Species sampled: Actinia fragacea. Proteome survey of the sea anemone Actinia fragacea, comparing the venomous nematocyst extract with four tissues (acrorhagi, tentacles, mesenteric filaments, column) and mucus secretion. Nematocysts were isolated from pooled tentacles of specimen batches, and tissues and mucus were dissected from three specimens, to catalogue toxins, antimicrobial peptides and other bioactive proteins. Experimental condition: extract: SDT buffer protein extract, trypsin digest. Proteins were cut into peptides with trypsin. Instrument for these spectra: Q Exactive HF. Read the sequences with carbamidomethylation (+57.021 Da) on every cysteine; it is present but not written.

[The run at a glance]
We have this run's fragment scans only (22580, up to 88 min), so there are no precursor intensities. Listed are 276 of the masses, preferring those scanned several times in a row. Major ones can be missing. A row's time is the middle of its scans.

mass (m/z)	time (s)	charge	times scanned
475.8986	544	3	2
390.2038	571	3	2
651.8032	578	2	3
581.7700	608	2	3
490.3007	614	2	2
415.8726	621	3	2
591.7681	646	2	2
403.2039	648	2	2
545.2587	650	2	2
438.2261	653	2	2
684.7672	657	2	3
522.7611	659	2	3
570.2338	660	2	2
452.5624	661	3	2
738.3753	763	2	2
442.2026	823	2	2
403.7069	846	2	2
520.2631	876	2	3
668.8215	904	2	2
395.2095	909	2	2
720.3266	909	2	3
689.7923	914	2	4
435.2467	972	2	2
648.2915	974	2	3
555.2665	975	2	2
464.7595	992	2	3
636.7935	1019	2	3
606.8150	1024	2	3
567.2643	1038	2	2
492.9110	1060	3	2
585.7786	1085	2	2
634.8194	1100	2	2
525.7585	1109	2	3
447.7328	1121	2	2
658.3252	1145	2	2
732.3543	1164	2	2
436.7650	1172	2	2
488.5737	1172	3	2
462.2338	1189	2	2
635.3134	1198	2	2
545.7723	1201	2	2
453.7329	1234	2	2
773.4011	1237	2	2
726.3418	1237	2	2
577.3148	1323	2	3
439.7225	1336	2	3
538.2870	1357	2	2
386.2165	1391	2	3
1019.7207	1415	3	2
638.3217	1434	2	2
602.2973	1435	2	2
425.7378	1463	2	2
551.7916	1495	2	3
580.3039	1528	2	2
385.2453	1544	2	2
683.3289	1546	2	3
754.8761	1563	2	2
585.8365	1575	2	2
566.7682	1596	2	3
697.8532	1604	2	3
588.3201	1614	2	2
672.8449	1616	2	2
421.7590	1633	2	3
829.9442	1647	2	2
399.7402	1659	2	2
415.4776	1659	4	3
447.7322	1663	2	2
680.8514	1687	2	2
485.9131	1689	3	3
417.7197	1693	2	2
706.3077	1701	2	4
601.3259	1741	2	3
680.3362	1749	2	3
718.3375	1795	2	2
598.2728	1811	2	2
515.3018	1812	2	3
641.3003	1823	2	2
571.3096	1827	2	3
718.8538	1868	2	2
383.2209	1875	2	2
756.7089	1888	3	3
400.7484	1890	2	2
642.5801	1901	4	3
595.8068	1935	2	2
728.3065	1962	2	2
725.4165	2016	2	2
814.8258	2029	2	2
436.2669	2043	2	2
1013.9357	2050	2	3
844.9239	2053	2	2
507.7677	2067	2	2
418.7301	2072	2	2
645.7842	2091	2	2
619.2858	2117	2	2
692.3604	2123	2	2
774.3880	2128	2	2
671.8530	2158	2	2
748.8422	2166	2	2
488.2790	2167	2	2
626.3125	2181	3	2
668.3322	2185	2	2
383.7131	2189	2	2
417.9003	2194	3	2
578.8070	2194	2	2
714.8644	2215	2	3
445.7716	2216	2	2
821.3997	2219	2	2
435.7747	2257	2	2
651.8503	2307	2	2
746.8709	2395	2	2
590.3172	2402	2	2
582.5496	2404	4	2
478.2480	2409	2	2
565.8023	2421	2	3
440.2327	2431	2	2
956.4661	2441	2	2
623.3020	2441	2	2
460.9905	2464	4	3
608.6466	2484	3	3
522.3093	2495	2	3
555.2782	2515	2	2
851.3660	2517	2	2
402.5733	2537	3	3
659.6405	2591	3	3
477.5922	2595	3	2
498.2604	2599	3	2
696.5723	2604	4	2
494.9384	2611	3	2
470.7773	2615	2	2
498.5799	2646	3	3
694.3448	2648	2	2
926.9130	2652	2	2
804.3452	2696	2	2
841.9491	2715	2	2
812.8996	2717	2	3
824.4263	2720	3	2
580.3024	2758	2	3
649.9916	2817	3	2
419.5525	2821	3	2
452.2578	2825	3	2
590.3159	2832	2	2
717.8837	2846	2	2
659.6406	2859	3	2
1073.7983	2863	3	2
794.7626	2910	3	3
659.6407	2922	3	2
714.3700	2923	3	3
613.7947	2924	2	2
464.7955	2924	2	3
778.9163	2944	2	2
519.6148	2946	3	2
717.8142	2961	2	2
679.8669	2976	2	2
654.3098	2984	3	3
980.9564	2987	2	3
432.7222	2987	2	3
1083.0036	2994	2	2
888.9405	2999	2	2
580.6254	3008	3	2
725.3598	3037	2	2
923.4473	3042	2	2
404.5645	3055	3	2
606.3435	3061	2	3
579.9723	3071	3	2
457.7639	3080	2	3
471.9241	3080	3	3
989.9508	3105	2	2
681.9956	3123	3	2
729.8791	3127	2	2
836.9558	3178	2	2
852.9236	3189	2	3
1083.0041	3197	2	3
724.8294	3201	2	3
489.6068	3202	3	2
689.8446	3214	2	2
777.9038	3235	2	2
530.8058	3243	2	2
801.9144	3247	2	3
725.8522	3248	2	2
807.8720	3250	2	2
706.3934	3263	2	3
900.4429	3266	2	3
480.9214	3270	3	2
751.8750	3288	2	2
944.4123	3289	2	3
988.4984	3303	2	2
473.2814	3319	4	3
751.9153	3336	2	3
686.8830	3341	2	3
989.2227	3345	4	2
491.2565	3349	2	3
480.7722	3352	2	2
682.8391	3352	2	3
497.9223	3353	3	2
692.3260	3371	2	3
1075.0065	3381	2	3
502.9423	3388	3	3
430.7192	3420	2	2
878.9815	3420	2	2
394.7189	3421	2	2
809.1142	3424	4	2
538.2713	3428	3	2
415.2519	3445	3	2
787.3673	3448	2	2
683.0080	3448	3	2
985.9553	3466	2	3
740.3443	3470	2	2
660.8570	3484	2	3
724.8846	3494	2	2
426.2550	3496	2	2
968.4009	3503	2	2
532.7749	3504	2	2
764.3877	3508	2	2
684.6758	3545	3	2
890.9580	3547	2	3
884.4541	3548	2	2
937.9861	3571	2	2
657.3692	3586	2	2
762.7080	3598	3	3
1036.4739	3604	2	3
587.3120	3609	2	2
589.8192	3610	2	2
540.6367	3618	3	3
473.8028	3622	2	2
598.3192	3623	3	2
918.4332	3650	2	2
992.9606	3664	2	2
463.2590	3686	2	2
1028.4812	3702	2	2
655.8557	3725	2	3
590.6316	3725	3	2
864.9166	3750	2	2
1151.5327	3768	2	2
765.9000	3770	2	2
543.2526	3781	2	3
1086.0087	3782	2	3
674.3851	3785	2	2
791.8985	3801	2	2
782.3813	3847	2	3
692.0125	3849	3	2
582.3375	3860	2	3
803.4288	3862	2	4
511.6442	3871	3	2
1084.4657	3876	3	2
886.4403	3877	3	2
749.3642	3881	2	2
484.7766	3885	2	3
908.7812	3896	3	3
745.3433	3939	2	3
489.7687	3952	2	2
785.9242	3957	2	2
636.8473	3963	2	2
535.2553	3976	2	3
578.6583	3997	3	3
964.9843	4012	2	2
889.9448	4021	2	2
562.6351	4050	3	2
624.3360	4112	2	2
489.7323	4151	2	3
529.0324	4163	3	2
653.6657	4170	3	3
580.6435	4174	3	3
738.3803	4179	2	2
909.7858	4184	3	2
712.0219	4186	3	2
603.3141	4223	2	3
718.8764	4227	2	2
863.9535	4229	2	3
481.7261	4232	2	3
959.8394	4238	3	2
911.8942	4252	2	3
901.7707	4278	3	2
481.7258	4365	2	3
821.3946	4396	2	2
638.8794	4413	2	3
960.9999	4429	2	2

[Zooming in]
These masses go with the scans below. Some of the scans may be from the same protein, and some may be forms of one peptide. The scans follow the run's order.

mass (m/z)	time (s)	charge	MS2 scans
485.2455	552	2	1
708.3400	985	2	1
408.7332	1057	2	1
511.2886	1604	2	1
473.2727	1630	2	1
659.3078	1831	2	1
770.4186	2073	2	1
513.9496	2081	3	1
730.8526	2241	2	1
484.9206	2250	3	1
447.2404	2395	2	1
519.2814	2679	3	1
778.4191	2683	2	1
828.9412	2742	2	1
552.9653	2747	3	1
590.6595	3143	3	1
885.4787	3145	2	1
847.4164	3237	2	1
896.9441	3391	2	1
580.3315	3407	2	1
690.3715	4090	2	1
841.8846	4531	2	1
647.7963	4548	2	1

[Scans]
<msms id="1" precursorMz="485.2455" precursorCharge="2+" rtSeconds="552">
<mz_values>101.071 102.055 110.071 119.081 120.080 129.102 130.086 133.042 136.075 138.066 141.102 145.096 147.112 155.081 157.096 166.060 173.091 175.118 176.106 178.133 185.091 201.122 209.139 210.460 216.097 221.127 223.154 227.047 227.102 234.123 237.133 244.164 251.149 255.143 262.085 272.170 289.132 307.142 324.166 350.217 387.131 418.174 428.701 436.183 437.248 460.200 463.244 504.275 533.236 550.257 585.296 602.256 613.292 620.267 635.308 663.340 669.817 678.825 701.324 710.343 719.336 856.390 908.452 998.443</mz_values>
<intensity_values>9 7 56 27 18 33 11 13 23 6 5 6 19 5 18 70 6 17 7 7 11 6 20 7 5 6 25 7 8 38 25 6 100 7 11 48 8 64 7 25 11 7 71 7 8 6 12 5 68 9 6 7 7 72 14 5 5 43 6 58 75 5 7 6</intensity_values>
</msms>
Labelled peaks: 147.112 y1, 307.142 y2, 436.183 y3, 533.236 y4, 620.267 y5, 719.336 y6, 856.390 y7, 428.701 y7²⁺, 251.149 b2, 350.217 b3, 437.248 b4, 663.340 b6, 129.102 y1-H2O, 130.086 y1-NH3, 289.132 y2-H2O, 418.174 y3-H2O, 602.256 y5-H2O, 701.324 y6-H2O, 223.154 a2, 157.096 int SP-CO, 185.091 int SP, 209.139 int HV-CO, 227.102 int PE, 237.133 int HV, 324.166 int HVS, 387.131 int PEC, 102.055 imm(E), 110.071 imm(H), 133.042 imm(C(cam))
Peptide candidates: {"IHVSPECK": "99%"}

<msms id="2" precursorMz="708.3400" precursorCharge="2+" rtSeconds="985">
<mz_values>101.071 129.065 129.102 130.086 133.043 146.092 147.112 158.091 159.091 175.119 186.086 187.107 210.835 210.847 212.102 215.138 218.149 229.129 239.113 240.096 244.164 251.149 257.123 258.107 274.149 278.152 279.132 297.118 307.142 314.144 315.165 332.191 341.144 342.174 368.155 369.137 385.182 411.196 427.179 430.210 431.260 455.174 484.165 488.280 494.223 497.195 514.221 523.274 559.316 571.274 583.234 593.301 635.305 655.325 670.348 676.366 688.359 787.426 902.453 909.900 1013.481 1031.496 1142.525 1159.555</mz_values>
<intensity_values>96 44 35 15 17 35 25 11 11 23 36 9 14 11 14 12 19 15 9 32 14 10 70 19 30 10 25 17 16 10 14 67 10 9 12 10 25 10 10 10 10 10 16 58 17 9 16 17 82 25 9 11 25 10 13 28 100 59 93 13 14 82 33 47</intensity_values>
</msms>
Labelled peaks: 147.112 y1, 218.149 y2, 332.191 y3, 431.260 y4, 488.280 y5, 559.316 y6, 688.359 y7, 787.426 y8, 902.453 y9, 1031.496 y10, 1159.555 y11, 129.065 b2, 257.123 b3, 385.182 b4, 514.221 b5, 129.102 y1-H2O, 130.086 y1-NH3, 315.165 y3-NH3, 670.348 y7-H2O, 1013.481 y10-H2O, 1142.525 y11-NH3, 571.274 y11-H2O²⁺, 635.305 y12-H2O²⁺, 239.113 b3-H2O, 240.096 b3-NH3, 368.155 b4-NH3, 497.195 b5-NH3, 101.071 a2, 229.129 a3, 158.091 int GQ-CO, 186.086 int GQ, 258.107 int QE, 314.144 int GQQ, 342.174 int AGVN
Peptide candidates: {"AGQQEDVEAGVNAK": "99%"}

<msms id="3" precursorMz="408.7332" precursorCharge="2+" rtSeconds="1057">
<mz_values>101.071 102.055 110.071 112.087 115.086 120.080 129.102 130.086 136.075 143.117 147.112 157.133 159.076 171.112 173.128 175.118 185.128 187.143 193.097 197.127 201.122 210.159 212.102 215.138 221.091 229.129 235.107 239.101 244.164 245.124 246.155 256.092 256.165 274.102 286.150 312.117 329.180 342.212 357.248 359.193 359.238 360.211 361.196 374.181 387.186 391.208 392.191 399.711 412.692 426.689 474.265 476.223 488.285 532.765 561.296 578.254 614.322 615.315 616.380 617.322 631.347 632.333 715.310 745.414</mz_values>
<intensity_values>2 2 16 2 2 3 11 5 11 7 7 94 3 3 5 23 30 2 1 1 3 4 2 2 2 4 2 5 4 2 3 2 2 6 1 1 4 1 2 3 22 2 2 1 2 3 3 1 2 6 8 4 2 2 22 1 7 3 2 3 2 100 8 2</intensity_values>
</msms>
Labelled peaks: 175.118 y1, 246.155 y2, 359.238 y3, 474.265 y4, 561.296 y5, 632.333 y6, 745.414 y7, 185.128 b2, 256.165 b3, 229.129 y2-NH3, 342.212 y3-NH3, 614.322 y6-H2O, 157.133 a2, 159.076 int AS, 256.092 int ASD-H2O, 274.102 int ASD, 387.186 int IASD, 112.087 imm(R-NH3)
Peptide candidates: {"AIASDIAR": "99%"}

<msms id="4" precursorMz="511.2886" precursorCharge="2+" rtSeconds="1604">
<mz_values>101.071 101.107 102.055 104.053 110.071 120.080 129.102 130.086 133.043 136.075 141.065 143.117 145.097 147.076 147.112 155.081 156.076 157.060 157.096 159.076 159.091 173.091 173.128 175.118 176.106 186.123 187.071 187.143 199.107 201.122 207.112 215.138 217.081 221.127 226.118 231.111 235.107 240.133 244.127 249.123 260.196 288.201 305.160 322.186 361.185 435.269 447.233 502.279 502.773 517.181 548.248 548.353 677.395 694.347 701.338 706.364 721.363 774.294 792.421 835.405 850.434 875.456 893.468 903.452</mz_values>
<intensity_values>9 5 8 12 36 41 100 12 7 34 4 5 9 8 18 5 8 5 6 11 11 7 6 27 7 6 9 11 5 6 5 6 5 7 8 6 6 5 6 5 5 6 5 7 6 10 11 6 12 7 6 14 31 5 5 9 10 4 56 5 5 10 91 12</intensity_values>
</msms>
Labelled peaks: 175.118 y1, 322.186 y2, 435.269 y3, 548.353 y4, 677.395 y5, 792.421 y6, 893.468 y7, 447.233 y7²⁺, 305.160 y2-NH3, 875.456 y7-H2O, 101.107 a1, 502.279 prec-H2O²⁺, 502.773 prec-NH3²⁺, 102.055 imm(E), 120.080 imm(F)
Peptide candidates: {"KTDELLFR": "99%"}

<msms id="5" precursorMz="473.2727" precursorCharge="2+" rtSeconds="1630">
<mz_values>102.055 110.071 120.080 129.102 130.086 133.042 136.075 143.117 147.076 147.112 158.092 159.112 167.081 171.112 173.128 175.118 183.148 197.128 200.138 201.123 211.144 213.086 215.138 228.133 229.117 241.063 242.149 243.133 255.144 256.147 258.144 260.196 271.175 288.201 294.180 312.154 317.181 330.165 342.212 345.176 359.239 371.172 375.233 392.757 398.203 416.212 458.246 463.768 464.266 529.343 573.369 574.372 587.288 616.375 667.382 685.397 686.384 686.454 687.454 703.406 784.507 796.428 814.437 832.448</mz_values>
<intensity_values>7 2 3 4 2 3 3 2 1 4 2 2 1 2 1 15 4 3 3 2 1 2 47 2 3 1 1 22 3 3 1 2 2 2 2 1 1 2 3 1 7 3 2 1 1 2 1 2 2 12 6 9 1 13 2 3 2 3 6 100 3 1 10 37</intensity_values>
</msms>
Labelled peaks: 175.118 y1, 288.201 y2, 359.239 y3, 529.343 y5, 616.375 y6, 703.406 y7, 832.448 y8, 243.133 b2, 330.165 b3, 158.092 y1-NH3, 271.175 y2-NH3, 342.212 y3-NH3, 685.397 y7-H2O, 686.384 y7-NH3, 814.437 y8-H2O, 312.154 b3-H2O, 215.138 a2, 464.266 prec-H2O²⁺, 143.117 int GL-CO, 171.112 int GL, 242.149 int GLA, 258.144 int SGL, 345.176 int SSGL, 102.055 imm(E)
Peptide candidates: {"IESSGLALR": "99%"}

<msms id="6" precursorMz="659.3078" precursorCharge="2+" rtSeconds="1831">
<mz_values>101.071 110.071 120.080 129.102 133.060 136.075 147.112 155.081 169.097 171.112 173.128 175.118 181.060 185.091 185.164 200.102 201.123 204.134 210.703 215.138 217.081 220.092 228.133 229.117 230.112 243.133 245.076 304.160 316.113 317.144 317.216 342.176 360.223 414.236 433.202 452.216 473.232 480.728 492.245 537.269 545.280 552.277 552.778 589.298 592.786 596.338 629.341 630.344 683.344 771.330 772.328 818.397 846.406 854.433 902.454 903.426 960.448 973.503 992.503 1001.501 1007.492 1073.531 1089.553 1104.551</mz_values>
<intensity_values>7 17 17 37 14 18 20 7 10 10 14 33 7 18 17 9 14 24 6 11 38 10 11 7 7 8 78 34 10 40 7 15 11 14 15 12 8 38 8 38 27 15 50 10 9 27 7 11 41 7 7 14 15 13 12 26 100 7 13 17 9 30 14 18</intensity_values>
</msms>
Labelled peaks: 175.118 y1, 304.160 y2, 433.202 y3, 683.344 y5, 342.176 y5²⁺, 846.406 y6, 903.426 y7, 452.216 y7²⁺, 960.448 y8, 480.728 y8²⁺, 1073.531 y9, 537.269 y9²⁺, 245.076 b2, 772.328 b7, 592.786 y10-H2O²⁺, 217.081 a2, 171.112 int LG, 215.138 int EL-CO, 228.133 int LGG, 243.133 int EL, 110.071 imm(H), 136.075 imm(Y)
Peptide candidates: {"DELGGYHLEER": "99%"}

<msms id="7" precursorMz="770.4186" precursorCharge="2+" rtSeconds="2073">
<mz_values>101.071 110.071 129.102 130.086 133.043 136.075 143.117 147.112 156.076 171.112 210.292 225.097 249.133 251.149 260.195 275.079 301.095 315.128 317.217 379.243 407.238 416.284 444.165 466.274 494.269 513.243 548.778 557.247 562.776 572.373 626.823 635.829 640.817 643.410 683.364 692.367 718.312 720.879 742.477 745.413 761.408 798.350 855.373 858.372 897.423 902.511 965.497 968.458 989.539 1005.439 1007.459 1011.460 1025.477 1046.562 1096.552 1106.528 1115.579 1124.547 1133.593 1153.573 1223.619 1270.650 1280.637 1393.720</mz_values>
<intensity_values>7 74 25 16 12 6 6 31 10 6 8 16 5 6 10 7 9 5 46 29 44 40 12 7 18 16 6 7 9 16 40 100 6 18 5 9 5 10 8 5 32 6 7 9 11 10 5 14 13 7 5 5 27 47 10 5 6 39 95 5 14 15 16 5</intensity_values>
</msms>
Labelled peaks: 147.112 y1, 260.195 y2, 317.217 y3, 416.284 y4, 572.373 y6, 643.410 y7, 742.477 y8, 902.511 y9, 989.539 y10, 1046.562 y11, 1133.593 y12, 1270.650 y13, 635.829 y13²⁺, 692.367 y14²⁺, 720.879 y15²⁺, 407.238 b4, 494.269 b5, 798.350 b8, 897.423 b9, 968.458 b10, 1025.477 b11, 513.243 b11²⁺, 1124.547 b12, 562.776 b12²⁺, 1223.619 b13, 1280.637 b14, 640.817 b14²⁺, 1393.720 b15, 130.086 y1-NH3, 1115.579 y12-H2O, 626.823 y13-H2O²⁺, 683.364 y14-H2O²⁺, 1007.459 b11-H2O, 1106.528 b12-H2O, 129.102 a2, 379.243 a4, 466.274 a5, 1096.552 a12, 761.408 prec-H2O²⁺, 143.117 int GI-CO, 171.112 int GI, 225.097 int HS, 251.149 int IH, 110.071 imm(H), 133.043 imm(C(cam))
Peptide candidates: {"VGIHSGSCVAGVVGLK": "99%"}

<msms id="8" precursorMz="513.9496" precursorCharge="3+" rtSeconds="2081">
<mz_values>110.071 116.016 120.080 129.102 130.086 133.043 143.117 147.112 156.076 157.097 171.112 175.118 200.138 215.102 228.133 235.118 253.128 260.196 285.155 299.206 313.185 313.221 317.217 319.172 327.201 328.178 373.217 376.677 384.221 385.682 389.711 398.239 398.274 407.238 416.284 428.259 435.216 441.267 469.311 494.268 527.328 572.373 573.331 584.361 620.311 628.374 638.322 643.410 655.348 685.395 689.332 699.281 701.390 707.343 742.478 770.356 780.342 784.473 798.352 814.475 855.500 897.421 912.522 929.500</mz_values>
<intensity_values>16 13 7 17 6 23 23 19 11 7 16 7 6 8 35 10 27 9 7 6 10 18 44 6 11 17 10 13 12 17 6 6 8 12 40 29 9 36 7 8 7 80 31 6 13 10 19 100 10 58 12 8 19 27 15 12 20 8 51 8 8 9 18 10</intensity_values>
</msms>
Same neutral mass as scan 7, in a different charge state and at about the same time. Shared peaks include scan 7's b9, y1, y2, y3, y4, y6, y7 and y8.
Labelled peaks: 147.112 y1, 260.196 y2, 317.217 y3, 416.284 y4, 572.373 y6, 643.410 y7, 742.478 y8, 157.097 b2, 407.238 b4, 494.268 b5, 638.322 b7, 798.352 b8, 897.421 b9, 130.086 y1-NH3, 299.206 y3-H2O, 398.274 y4-H2O, 620.311 b7-H2O, 780.342 b8-H2O, 129.102 a2, 770.356 a8, 143.117 int GI-CO, 171.112 int GI, 228.133 int VAG, 313.185 int GVVG, 327.201 int VAGV, 110.071 imm(H), 133.043 imm(C(cam))
Peptide candidates: {"VGIHSGSCVAGVVGLK": "99%"}

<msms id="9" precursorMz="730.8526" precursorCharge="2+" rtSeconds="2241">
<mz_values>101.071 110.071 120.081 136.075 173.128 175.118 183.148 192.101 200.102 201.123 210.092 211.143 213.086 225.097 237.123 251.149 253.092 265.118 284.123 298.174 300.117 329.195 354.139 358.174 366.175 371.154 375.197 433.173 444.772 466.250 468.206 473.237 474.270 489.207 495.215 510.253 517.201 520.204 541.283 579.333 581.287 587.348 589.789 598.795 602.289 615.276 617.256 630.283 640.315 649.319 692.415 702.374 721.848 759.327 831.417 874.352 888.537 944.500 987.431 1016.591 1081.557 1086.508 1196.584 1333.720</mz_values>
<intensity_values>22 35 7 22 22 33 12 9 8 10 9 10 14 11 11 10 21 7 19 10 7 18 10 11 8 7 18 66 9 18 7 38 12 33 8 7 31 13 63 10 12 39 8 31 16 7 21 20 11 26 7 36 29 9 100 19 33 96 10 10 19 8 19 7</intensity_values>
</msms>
Labelled peaks: 175.118 y1, 375.197 y3, 587.348 y5, 702.374 y6, 831.417 y7, 944.500 y8, 1081.557 y9, 541.283 y9²⁺, 1196.584 y10, 598.795 y10²⁺, 649.319 y11²⁺, 265.118 b2, 517.201 b4, 630.283 b5, 759.327 b6, 874.352 b7, 987.431 b8, 1086.508 b9, 358.174 y3-NH3, 589.789 y10-H2O²⁺, 640.315 y11-H2O²⁺, 237.123 a2, 489.207 a4, 602.289 a5, 721.848 prec-H2O²⁺, 225.097 int DH-CO, 251.149 int HL, 253.092 int DH, 354.139 int TDH, 366.175 int DHL, 495.215 int DHLE, 110.071 imm(H), 136.075 imm(Y)
Peptide candidates: {"YTDHLEDIVAER": "99%"}
Probably co-isolated: SLQASATAQTDTGAPVIIHPGR (3+, m/z 731.05): 201.123 b2, 466.250 y4, 579.333 y5, 692.415 y6, 888.537 y8, 1016.591 y10, 1333.720 y13

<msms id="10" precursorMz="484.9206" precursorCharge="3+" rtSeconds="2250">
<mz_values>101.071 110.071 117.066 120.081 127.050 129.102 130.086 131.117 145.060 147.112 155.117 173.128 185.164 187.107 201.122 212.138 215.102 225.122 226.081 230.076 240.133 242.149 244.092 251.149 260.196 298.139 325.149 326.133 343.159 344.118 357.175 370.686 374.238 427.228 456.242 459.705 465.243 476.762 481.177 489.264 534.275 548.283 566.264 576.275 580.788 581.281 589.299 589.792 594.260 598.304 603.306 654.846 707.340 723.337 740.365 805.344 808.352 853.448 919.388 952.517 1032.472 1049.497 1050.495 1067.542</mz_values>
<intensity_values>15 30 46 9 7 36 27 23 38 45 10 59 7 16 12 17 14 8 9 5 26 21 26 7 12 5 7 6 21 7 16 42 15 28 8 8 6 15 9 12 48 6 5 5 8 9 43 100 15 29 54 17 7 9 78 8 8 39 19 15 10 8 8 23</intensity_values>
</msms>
Labelled peaks: 147.112 y1, 260.196 y2, 374.238 y3, 489.264 y4, 603.306 y5, 740.365 y6, 370.686 y6²⁺, 853.448 y7, 427.228 y7²⁺, 952.517 y8, 476.762 y8²⁺, 1067.542 y9, 534.275 y9²⁺, 598.304 y10²⁺, 654.846 y11²⁺, 145.060 b2, 129.102 y1-H2O, 130.086 y1-NH3, 723.337 y6-NH3, 589.299 y10-H2O²⁺, 589.792 y10-NH3²⁺, 127.050 b2-H2O, 240.133 b3-H2O, 117.066 a2, 173.128 int SL-CO, 187.107 int DV-CO, 201.122 int SL, 215.102 int DV, 230.076 int ND, 242.149 int LQ, 244.092 int QD, 251.149 int LH, 343.159 int QDV, 344.118 int NDN, 357.175 int LQD, 456.242 int LQDV, 465.243 int DVLH, 481.177 int HNDN, 101.071 imm(Q), 110.071 imm(H)
Peptide candidates: {"GSLQDVLHNDNLK": "99%"}

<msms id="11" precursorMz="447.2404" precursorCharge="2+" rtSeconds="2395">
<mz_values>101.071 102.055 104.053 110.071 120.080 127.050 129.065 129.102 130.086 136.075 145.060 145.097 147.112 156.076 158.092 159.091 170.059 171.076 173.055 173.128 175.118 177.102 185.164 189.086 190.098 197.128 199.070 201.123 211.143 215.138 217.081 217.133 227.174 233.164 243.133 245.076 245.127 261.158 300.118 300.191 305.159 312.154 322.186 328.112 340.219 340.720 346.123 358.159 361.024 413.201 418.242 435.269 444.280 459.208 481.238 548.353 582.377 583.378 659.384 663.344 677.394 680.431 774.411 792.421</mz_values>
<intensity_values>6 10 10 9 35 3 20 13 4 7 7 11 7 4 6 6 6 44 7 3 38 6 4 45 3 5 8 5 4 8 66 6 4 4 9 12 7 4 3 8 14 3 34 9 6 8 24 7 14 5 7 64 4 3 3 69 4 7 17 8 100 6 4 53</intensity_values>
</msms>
Relative to scan 4, this peptide measures about 128.10 Da lighter. Recurring here: that scan's y1, y2, y3, y4, y5 and y6.
Labelled peaks: 175.118 y1, 322.186 y2, 435.269 y3, 548.353 y4, 677.394 y5, 792.421 y6, 217.081 b2, 346.123 b3, 459.208 b4, 158.092 y1-NH3, 305.159 y2-NH3, 418.242 y3-NH3, 659.384 y5-H2O, 774.411 y6-H2O, 199.070 b2-H2O, 328.112 b3-H2O, 189.086 a2, 215.138 int EL-CO, 227.174 int LL, 233.164 int LF-CO, 243.133 int EL, 245.076 int DE, 261.158 int LF, 358.159 int DEL, 102.055 imm(E), 120.080 imm(F)
Peptide candidates: {"TDELLFR": "99%"}

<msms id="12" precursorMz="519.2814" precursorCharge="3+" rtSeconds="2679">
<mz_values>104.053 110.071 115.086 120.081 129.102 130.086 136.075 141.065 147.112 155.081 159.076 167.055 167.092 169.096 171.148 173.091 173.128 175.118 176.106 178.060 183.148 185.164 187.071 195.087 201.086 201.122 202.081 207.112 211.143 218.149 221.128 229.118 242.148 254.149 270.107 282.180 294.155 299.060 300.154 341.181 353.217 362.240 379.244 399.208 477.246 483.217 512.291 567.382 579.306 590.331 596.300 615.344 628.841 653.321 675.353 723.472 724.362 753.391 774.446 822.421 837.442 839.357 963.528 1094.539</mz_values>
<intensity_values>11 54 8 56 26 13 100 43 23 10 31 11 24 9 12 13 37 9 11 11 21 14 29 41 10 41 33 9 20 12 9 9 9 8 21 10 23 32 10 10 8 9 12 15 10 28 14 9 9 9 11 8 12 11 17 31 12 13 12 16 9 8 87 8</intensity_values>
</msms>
Labelled peaks: 147.112 y1, 218.149 y2, 477.246 y4, 590.331 y5, 753.391 y6, 963.528 y8, 579.306 y10²⁺, 628.841 y11²⁺, 187.071 b2, 300.154 b3, 129.102 y1-H2O, 130.086 y1-NH3, 201.122 y2-NH3, 159.076 a2, 294.155 int VGH, 615.344 int PLYIQ, 104.053 imm(M), 110.071 imm(H), 136.075 imm(Y)
Peptide candidates: {"ADLVGHPLYIQMAK": "99%"}

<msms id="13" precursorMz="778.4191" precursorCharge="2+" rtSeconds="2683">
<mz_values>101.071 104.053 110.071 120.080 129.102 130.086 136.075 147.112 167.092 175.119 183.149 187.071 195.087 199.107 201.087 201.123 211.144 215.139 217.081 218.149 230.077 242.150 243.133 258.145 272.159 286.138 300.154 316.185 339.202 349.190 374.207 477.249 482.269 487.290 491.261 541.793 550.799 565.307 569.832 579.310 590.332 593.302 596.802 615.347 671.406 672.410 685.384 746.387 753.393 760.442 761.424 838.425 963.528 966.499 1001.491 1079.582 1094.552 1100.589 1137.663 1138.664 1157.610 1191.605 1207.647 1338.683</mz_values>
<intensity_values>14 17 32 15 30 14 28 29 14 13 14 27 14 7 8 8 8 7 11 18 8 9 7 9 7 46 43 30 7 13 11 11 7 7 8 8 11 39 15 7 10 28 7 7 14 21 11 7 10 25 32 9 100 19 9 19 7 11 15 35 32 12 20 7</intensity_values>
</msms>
Same neutral mass as scan 12, at another charge and at about the same time. The peaks in common include that scan's b3, y1, y2, y4, y5, y6, y8 and y10²⁺.
Labelled peaks: 147.112 y1, 218.149 y2, 349.190 y3, 477.249 y4, 590.332 y5, 753.393 y6, 963.528 y8, 482.269 y8²⁺, 1100.589 y9, 550.799 y9²⁺, 1157.610 y10, 579.310 y10²⁺, 685.384 y12²⁺, 187.071 b2, 300.154 b3, 593.302 b6, 966.499 b9, 1079.582 b10, 1207.647 b11, 1338.683 b12, 129.102 y1-H2O, 130.086 y1-NH3, 201.123 y2-NH3, 272.159 a3, 565.307 a6, 167.092 int GH-CO, 183.149 int PL-CO, 195.087 int GH, 211.144 int PL, 242.150 int IQ, 374.207 int PLY, 487.290 int PLYI, 615.347 int PLYIQ, 746.387 int PLYIQM, 101.071 imm(Q), 104.053 imm(M), 110.071 imm(H), 136.075 imm(Y)
Peptide candidates: {"ADLVGHPLYIQMAK": "99%"}

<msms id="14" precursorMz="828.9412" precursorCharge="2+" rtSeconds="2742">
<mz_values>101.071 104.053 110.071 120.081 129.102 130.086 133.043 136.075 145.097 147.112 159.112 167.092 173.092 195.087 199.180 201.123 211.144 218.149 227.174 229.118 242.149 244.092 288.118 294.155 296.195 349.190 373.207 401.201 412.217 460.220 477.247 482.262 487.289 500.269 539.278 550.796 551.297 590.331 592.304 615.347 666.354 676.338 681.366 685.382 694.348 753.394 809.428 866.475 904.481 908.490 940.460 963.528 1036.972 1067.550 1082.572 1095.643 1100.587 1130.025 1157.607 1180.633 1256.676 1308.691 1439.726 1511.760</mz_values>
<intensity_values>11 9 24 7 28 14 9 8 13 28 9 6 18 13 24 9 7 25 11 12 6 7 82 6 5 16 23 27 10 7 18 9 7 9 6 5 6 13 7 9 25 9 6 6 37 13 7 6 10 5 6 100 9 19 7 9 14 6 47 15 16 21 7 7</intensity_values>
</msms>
Against scan 13, the neutral mass is about 101.04 Da heavier. Shared peaks include that scan's y4, y5, y6, y8, y9, y9²⁺, y10 and y12²⁺. Shifted by that mass: that scan's b2 to 288.118 (b3 here), b3 to 401.201 (b4 here), b6 to 694.348 (b7 here), b9 to 1067.550 (b10 here), b10 to 1180.633 (b11 here).
Labelled peaks: 147.112 y1, 218.149 y2, 349.190 y3, 477.247 y4, 590.331 y5, 753.394 y6, 866.475 y7, 963.528 y8, 1100.587 y9, 550.796 y9²⁺, 1157.607 y10, 1256.676 y11, 685.382 y12²⁺, 173.092 b2, 288.118 b3, 401.201 b4, 500.269 b5, 694.348 b7, 904.481 b9, 1067.550 b10, 1180.633 b11, 1308.691 b12, 1439.726 b13, 129.102 y1-H2O, 130.086 y1-NH3, 201.123 y2-NH3, 460.220 y4-NH3, 539.278 b6-H2O, 676.338 b7-H2O, 145.097 a2, 373.207 a4, 666.354 a7, 167.092 int GH-CO, 195.087 int GH, 211.144 int PL, 229.118 int DL, 242.149 int IQ, 294.155 int VGH, 487.289 int PLYI, 615.347 int PLYIQ, 101.071 imm(Q), 104.053 imm(M), 110.071 imm(H), 136.075 imm(Y), 551.297 y9²⁺ 13C
Peptide candidates: {"TADLVGHPLYIQMAK": "99%"}

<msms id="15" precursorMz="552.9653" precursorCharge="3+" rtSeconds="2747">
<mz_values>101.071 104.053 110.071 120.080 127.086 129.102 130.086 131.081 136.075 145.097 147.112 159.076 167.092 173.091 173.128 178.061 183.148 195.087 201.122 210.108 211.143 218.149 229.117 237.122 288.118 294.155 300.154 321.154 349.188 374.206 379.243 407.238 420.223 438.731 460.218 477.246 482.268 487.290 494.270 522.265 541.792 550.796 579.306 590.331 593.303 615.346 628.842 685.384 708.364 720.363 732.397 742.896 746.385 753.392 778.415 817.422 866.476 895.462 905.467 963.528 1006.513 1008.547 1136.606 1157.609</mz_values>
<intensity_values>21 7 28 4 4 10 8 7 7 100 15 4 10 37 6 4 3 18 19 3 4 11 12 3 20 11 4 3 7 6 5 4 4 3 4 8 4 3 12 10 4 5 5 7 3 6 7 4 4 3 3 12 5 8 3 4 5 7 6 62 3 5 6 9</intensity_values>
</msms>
The same neutral mass as scan 14, at another charge and at about the same time. The peaks in common include that scan's y4, y5, y6, y7, y8, y9²⁺, y10 and y12²⁺.
Labelled peaks: 147.112 y1, 218.149 y2, 349.188 y3, 477.246 y4, 590.331 y5, 753.392 y6, 866.476 y7, 963.528 y8, 482.268 y8²⁺, 550.796 y9²⁺, 1157.609 y10, 579.306 y10²⁺, 628.842 y11²⁺, 685.384 y12²⁺, 742.896 y13²⁺, 778.415 y14²⁺, 173.091 b2, 288.118 b3, 720.363 b13²⁺, 129.102 y1-H2O, 130.086 y1-NH3, 201.122 y2-NH3, 460.218 y4-NH3, 145.097 a2, 167.092 int GH-CO, 183.148 int PL-CO, 195.087 int GH, 211.143 int PL, 229.117 int DL, 294.155 int VGH, 300.154 int ADL, 374.206 int PLY, 407.238 int LVGH, 487.290 int PLYI, 615.346 int PLYIQ, 746.385 int PLYIQM, 101.071 imm(Q), 104.053 imm(M), 110.071 imm(H), 136.075 imm(Y)
Peptide candidates: {"TADLVGHPLYIQMAK": "99%"}

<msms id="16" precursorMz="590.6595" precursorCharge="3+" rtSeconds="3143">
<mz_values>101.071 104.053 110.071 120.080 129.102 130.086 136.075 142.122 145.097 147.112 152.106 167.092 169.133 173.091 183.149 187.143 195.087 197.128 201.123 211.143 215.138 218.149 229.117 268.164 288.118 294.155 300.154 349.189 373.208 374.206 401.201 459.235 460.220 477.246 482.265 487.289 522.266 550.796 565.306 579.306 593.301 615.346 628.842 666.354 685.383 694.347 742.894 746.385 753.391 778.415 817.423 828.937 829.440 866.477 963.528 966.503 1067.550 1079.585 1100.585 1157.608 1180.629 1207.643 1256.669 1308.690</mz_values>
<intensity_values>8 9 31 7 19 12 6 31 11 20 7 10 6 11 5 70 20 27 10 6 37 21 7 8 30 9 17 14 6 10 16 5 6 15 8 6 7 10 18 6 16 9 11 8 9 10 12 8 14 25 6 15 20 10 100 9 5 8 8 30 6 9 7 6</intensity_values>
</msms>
Relative to scan 15, the neutral mass is about 113.08 Da heavier. The peaks in common include scan 15's y8²⁺, y9²⁺, y10, y10²⁺, y11²⁺, y12²⁺, y13²⁺ and y14²⁺. Moved by the same mass: that scan's b3 to 401.201 (b4 here).
Labelled peaks: 147.112 y1, 218.149 y2, 349.189 y3, 477.246 y4, 753.391 y6, 866.477 y7, 963.528 y8, 482.265 y8²⁺, 1100.585 y9, 550.796 y9²⁺, 1157.608 y10, 579.306 y10²⁺, 1256.669 y11, 628.842 y11²⁺, 685.383 y12²⁺, 742.894 y13²⁺, 778.415 y14²⁺, 828.937 y15²⁺, 215.138 b2, 401.201 b4, 1180.629 b11, 129.102 y1-H2O, 130.086 y1-NH3, 201.123 y2-NH3, 459.235 y4-H2O, 460.220 y4-NH3, 197.128 b2-H2O, 268.164 b3-H2O, 187.143 a2, 373.208 a4, 145.097 int TA-CO, 167.092 int GH-CO, 173.091 int TA, 183.149 int PL-CO, 195.087 int GH, 211.143 int PL, 229.117 int DL, 288.118 int TAD, 294.155 int VGH, 300.154 int ADL, 374.206 int PLY, 487.289 int PLYI, 615.346 int PLYIQ, 746.385 int PLYIQM, 101.071 imm(Q), 104.053 imm(M), 110.071 imm(H), 136.075 imm(Y), 829.440 y15²⁺ 13C
Peptide candidates: {"ITADLVGHPLYIQMAK": "99%"}

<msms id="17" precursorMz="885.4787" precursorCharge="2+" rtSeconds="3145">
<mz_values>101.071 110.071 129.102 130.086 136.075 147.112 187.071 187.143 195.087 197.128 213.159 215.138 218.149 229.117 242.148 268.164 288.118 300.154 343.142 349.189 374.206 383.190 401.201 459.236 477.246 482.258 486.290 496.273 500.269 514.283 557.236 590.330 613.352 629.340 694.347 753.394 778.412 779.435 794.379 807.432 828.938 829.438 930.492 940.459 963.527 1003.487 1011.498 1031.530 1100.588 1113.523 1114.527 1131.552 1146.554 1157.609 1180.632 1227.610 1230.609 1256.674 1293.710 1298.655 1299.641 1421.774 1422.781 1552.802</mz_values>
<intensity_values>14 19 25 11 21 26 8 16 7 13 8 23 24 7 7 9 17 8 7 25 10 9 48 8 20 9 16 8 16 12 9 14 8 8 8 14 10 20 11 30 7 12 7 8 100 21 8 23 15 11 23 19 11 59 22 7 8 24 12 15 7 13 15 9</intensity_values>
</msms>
Same neutral mass as scan 16, at another charge and at about the same time. Shared peaks include that scan's y4, y6, y8, y9, y10, y11, y14²⁺ and y15²⁺.
Labelled peaks: 147.112 y1, 218.149 y2, 349.189 y3, 477.246 y4, 590.330 y5, 753.394 y6, 963.527 y8, 1100.588 y9, 1157.609 y10, 1256.674 y11, 778.412 y14²⁺, 828.938 y15²⁺, 215.138 b2, 401.201 b4, 514.283 b5, 613.352 b6, 807.432 b8, 1180.632 b11, 1293.710 b12, 1421.774 b13, 1552.802 b14, 129.102 y1-H2O, 130.086 y1-NH3, 459.236 y4-H2O, 197.128 b2-H2O, 268.164 b3-H2O, 383.190 b4-H2O, 496.273 b5-H2O, 187.143 a2, 486.290 a5, 779.435 a8, 187.071 int AD, 195.087 int GH, 213.159 int LV, 229.117 int DL, 242.148 int IQ, 288.118 int TAD, 300.154 int ADL, 374.206 int PLY, 101.071 imm(Q), 110.071 imm(H), 136.075 imm(Y), 829.438 y15²⁺ 13C, 1422.781 b13 13C
Peptide candidates: {"ITADLVGHPLYIQMAK": "90%"}

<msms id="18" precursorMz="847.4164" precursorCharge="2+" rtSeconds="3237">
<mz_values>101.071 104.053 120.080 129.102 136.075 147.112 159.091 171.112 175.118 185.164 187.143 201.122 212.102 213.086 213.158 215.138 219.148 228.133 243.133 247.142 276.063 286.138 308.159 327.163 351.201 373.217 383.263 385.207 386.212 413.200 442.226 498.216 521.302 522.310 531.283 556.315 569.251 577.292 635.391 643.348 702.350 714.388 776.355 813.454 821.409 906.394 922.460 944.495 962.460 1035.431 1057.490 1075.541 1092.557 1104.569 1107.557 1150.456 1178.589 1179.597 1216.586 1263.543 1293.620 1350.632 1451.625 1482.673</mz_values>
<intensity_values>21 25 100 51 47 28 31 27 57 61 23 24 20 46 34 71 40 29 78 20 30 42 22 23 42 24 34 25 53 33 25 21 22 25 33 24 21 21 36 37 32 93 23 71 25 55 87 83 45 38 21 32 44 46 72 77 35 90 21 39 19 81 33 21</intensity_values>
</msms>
Labelled peaks: 175.118 y1, 386.212 y3, 556.315 y5, 643.348 y6, 714.388 y7, 813.454 y8, 944.495 y9, 1107.557 y10, 1178.589 y11, 1293.620 y12, 1350.632 y13, 213.086 b2-H2O, 498.216 b5-H2O, 569.251 b6-H2O, 286.138 int IGD, 104.053 imm(M), 136.075 imm(Y)
Peptide candidates: {"ETIGDAYMVASGLPNR": "99%"}

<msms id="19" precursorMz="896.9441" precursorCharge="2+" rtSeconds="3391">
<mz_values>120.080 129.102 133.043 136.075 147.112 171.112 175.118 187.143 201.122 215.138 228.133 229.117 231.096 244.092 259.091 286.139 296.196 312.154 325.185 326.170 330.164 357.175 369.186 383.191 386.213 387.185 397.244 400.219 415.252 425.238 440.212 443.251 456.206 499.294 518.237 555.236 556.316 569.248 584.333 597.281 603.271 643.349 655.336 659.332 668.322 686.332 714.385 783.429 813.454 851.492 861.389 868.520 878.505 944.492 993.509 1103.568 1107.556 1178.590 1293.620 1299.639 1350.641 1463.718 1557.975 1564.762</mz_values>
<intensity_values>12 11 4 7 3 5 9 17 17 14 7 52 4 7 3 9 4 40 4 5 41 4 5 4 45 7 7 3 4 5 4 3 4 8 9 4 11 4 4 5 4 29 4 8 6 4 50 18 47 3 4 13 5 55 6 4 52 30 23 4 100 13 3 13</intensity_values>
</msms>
Compared with scan 18, the neutral mass is about 99.06 Da heavier. The peaks in common include that scan's y6, y7, y8, y9, y10, y11, y12 and y13.
Labelled peaks: 175.118 y1, 386.213 y3, 499.294 y4, 556.316 y5, 643.349 y6, 714.385 y7, 813.454 y8, 944.492 y9, 1107.556 y10, 1178.590 y11, 1293.620 y12, 1350.641 y13, 1463.718 y14, 1564.762 y15, 229.117 b2, 330.164 b3, 443.251 b4, 686.332 b7, 369.186 y3-NH3, 312.154 b3-H2O, 425.238 b4-H2O, 597.281 b6-H2O, 668.322 b7-H2O, 201.122 a2, 415.252 a4, 171.112 int IG, 187.143 int TI-CO, 215.138 int TI, 231.096 int ET, 244.092 int GDA, 286.139 int IGD, 325.185 int LPN, 357.175 int IGDA, 387.185 int TIGD, 136.075 imm(Y)
Peptide candidates: {"VETIGDAYMVASGLPNR": "99%"}

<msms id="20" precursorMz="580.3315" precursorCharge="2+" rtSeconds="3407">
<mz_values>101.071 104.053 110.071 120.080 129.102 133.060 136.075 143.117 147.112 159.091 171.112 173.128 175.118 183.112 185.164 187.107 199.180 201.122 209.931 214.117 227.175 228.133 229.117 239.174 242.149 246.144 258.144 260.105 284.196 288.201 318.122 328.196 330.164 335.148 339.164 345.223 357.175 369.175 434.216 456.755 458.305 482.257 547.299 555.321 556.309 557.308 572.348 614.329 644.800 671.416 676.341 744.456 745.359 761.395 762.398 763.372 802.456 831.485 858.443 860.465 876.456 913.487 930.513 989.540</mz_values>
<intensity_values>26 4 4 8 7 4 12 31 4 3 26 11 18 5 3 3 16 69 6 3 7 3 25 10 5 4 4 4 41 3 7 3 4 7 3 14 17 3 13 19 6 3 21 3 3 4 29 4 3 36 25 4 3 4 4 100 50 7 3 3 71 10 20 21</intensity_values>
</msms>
Labelled peaks: 175.118 y1, 335.148 y2, 434.216 y3, 547.299 y4, 676.341 y5, 763.372 y6, 876.456 y7, 989.540 y8, 171.112 b2, 284.196 b3, 318.122 y2-NH3, 330.164 y5-NH3²⁺, 745.359 y6-H2O, 858.443 y7-H2O, 143.117 a2, 173.128 int LS-CO, 183.112 int LS-H2O, 199.180 int II-CO, 201.122 int LS, 227.175 int II, 260.105 int VC
Peptide candidates: {"GIILSELVCR": "99%"}

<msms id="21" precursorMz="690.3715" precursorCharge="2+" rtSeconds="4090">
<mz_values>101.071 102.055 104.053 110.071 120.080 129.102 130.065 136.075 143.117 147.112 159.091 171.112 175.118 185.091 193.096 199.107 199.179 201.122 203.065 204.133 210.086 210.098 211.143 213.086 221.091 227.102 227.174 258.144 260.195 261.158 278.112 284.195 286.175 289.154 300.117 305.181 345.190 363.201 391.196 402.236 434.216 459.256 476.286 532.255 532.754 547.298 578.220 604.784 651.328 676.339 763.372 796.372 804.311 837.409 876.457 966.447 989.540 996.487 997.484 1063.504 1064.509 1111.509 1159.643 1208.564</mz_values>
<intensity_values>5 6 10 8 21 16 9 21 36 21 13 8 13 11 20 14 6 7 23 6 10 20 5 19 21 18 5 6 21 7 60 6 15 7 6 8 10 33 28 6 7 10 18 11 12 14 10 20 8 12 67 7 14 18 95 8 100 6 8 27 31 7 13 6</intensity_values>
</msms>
Compared with scan 20, this peptide measures about 220.08 Da heavier. Shared peaks include scan 20's y1, y3, y4, y5, y6, y7 and y8. Moved by the same mass: scan 20's b2 to 391.196 (b4 here).
Labelled peaks: 175.118 y1, 434.216 y3, 547.298 y4, 676.339 y5, 763.372 y6, 876.457 y7, 989.540 y8, 1159.643 y10, 221.091 b2, 278.112 b3, 391.196 b4, 193.096 a2, 363.201 a4, 143.117 int GI-CO, 171.112 int GI, 199.179 int II-CO, 201.122 int LS, 227.174 int II, 284.195 int GII, 102.055 imm(E), 136.075 imm(Y)
Peptide candidates: {"GYGIILSELVCR": "99%"}

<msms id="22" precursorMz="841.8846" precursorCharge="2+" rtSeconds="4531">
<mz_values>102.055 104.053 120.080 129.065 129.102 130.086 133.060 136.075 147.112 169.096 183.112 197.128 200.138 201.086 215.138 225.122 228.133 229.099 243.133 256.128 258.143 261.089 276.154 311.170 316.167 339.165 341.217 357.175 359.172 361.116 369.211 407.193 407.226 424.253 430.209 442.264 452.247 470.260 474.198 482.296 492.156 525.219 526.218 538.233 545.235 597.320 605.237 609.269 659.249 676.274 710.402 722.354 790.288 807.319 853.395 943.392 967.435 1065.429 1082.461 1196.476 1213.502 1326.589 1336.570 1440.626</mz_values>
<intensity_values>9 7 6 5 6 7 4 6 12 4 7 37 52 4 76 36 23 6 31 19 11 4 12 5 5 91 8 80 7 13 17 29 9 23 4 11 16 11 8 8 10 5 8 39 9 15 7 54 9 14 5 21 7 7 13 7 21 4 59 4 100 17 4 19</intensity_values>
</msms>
Labelled peaks: 147.112 y1, 276.154 y2, 407.193 y3, 538.233 y4, 609.269 y5, 722.354 y6, 853.395 y7, 967.435 y8, 1082.461 y9, 1213.502 y10, 1326.589 y11, 1440.626 y12, 243.133 b2, 357.175 b3, 470.260 b4, 129.102 y1-H2O, 130.086 y1-NH3, 258.143 y2-H2O, 1065.429 y9-NH3, 1196.476 y10-NH3, 225.122 b2-H2O, 339.165 b3-H2O, 452.247 b4-H2O, 943.392 b8-H2O, 102.055 a1, 215.138 a2, 442.264 a4, 200.138 int IN-CO, 228.133 int IN, 261.089 int ME, 316.167 int MIA, 341.217 int INI, 359.172 int NIM, 361.116 int MDN, 430.209 int NMIA, 474.198 int NIMD, 492.156 int MDNM, 104.053 imm(M)
Peptide candidates: {"EINIMDNMIAMMEK": "99%"}

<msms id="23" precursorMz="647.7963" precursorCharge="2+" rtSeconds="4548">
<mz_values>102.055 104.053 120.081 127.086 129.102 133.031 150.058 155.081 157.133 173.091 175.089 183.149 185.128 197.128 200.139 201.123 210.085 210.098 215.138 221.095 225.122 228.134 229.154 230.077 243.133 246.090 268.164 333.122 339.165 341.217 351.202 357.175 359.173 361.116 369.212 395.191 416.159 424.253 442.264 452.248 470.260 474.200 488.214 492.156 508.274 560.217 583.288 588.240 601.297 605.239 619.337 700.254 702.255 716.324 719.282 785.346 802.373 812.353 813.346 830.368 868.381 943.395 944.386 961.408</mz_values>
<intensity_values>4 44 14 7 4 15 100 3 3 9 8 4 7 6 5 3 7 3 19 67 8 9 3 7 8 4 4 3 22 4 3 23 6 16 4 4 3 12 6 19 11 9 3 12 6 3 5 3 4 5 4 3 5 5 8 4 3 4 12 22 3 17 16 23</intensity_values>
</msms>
Against scan 22, this peptide measures about 388.18 Da lighter. Recurring here: that scan's b2, b3 and b4. Shifted by that mass: scan 22's y4 to 150.058 (y1 here), y5 to 221.095 (y2 here).
Labelled peaks: 150.058 y1, 221.095 y2, 243.133 b2, 357.175 b3, 470.260 b4, 601.297 b5, 716.324 b6, 830.368 b7, 961.408 b8, 225.122 b2-H2O, 339.165 b3-H2O, 452.248 b4-H2O, 583.288 b5-H2O, 812.353 b7-H2O, 813.346 b7-NH3, 943.395 b8-H2O, 944.386 b8-NH3, 102.055 a1, 215.138 a2, 442.264 a4, 802.373 a7, 157.133 int IA-CO, 185.128 int IA, 200.139 int IN-CO, 228.134 int IN, 230.077 int DN, 246.090 int NM, 341.217 int INI, 359.173 int NIM, 361.116 int MDN, 474.200 int NIMD, 492.156 int MDNM, 104.053 imm(M)
Peptide candidates: {"EINIMDNMIAM": "99%"}

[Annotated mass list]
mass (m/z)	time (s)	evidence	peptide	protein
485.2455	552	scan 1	IHVSPECK	Guanylate cyclase (A0A6P8HXB2)
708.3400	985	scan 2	AGQQEDVEAGVNAK	Guanylate cyclase (A0A6P8HXB2)
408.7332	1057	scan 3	AIASDIAR	Guanylate cyclase (A0A6P8HXB2)
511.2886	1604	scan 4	KTDELLFR	Guanylate cyclase (A0A6P8HXB2)
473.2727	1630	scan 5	IESSGLALR	Guanylate cyclase (A0A6P8HXB2)
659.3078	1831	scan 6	DELGGYHLEER	Guanylate cyclase (A0A6P8HXB2)
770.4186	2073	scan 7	VGIHSGSCVAGVVGLK	Guanylate cyclase (A0A6P8HXB2)
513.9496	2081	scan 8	VGIHSGSCVAGVVGLK	Guanylate cyclase (A0A6P8HXB2)
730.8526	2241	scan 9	YTDHLEDIVAER	Guanylate cyclase (A0A6P8HXB2)
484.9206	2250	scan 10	GSLQDVLHNDNLK	Guanylate cyclase (A0A6P8HXB2)
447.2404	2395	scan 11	TDELLFR	Guanylate cyclase (A0A6P8HXB2)
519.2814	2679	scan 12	ADLVGHPLYIQMAK	Guanylate cyclase (A0A6P8HXB2)
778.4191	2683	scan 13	ADLVGHPLYIQMAK	Guanylate cyclase (A0A6P8HXB2)
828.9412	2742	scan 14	TADLVGHPLYIQMAK	Guanylate cyclase (A0A6P8HXB2)
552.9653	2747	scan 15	TADLVGHPLYIQMAK	Guanylate cyclase (A0A6P8HXB2)
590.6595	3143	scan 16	ITADLVGHPLYIQMAK	Guanylate cyclase (A0A6P8HXB2)
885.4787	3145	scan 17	ITADLVGHPLYIQMAK	Guanylate cyclase (A0A6P8HXB2)
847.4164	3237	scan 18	ETIGDAYMVASGLPNR	Guanylate cyclase (A0A6P8HXB2)
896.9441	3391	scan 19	VETIGDAYMVASGLPNR	Guanylate cyclase (A0A6P8HXB2)
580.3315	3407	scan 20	GIILSELVCR	Guanylate cyclase (A0A6P8HXB2)
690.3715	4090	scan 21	GYGIILSELVCR	Guanylate cyclase (A0A6P8HXB2)
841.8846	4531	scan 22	EINIMDNMIAMMEK	Guanylate cyclase (A0A6P8HXB2)
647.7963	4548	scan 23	EINIMDNMIAM	Guanylate cyclase (A0A6P8HXB2)

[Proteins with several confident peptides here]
- Scans 1, 2, 3, 4, 5, 6, 7, 8, 9, 10, 11, 12, 13, 14, 15, 16, 17, 18, 19, 20, 21, 22 and 23: 19 peptides of Guanylate cyclase (LOC116296150, A0A6P8HXB2, Actinia tenebrosa). These scans cover residues 607-619, 627-634, 675-688, 715-726, 757-772, 800-825, 835-842, 911-927, 964-979, 996-1012 and 1016-1026 of its 1067 residues.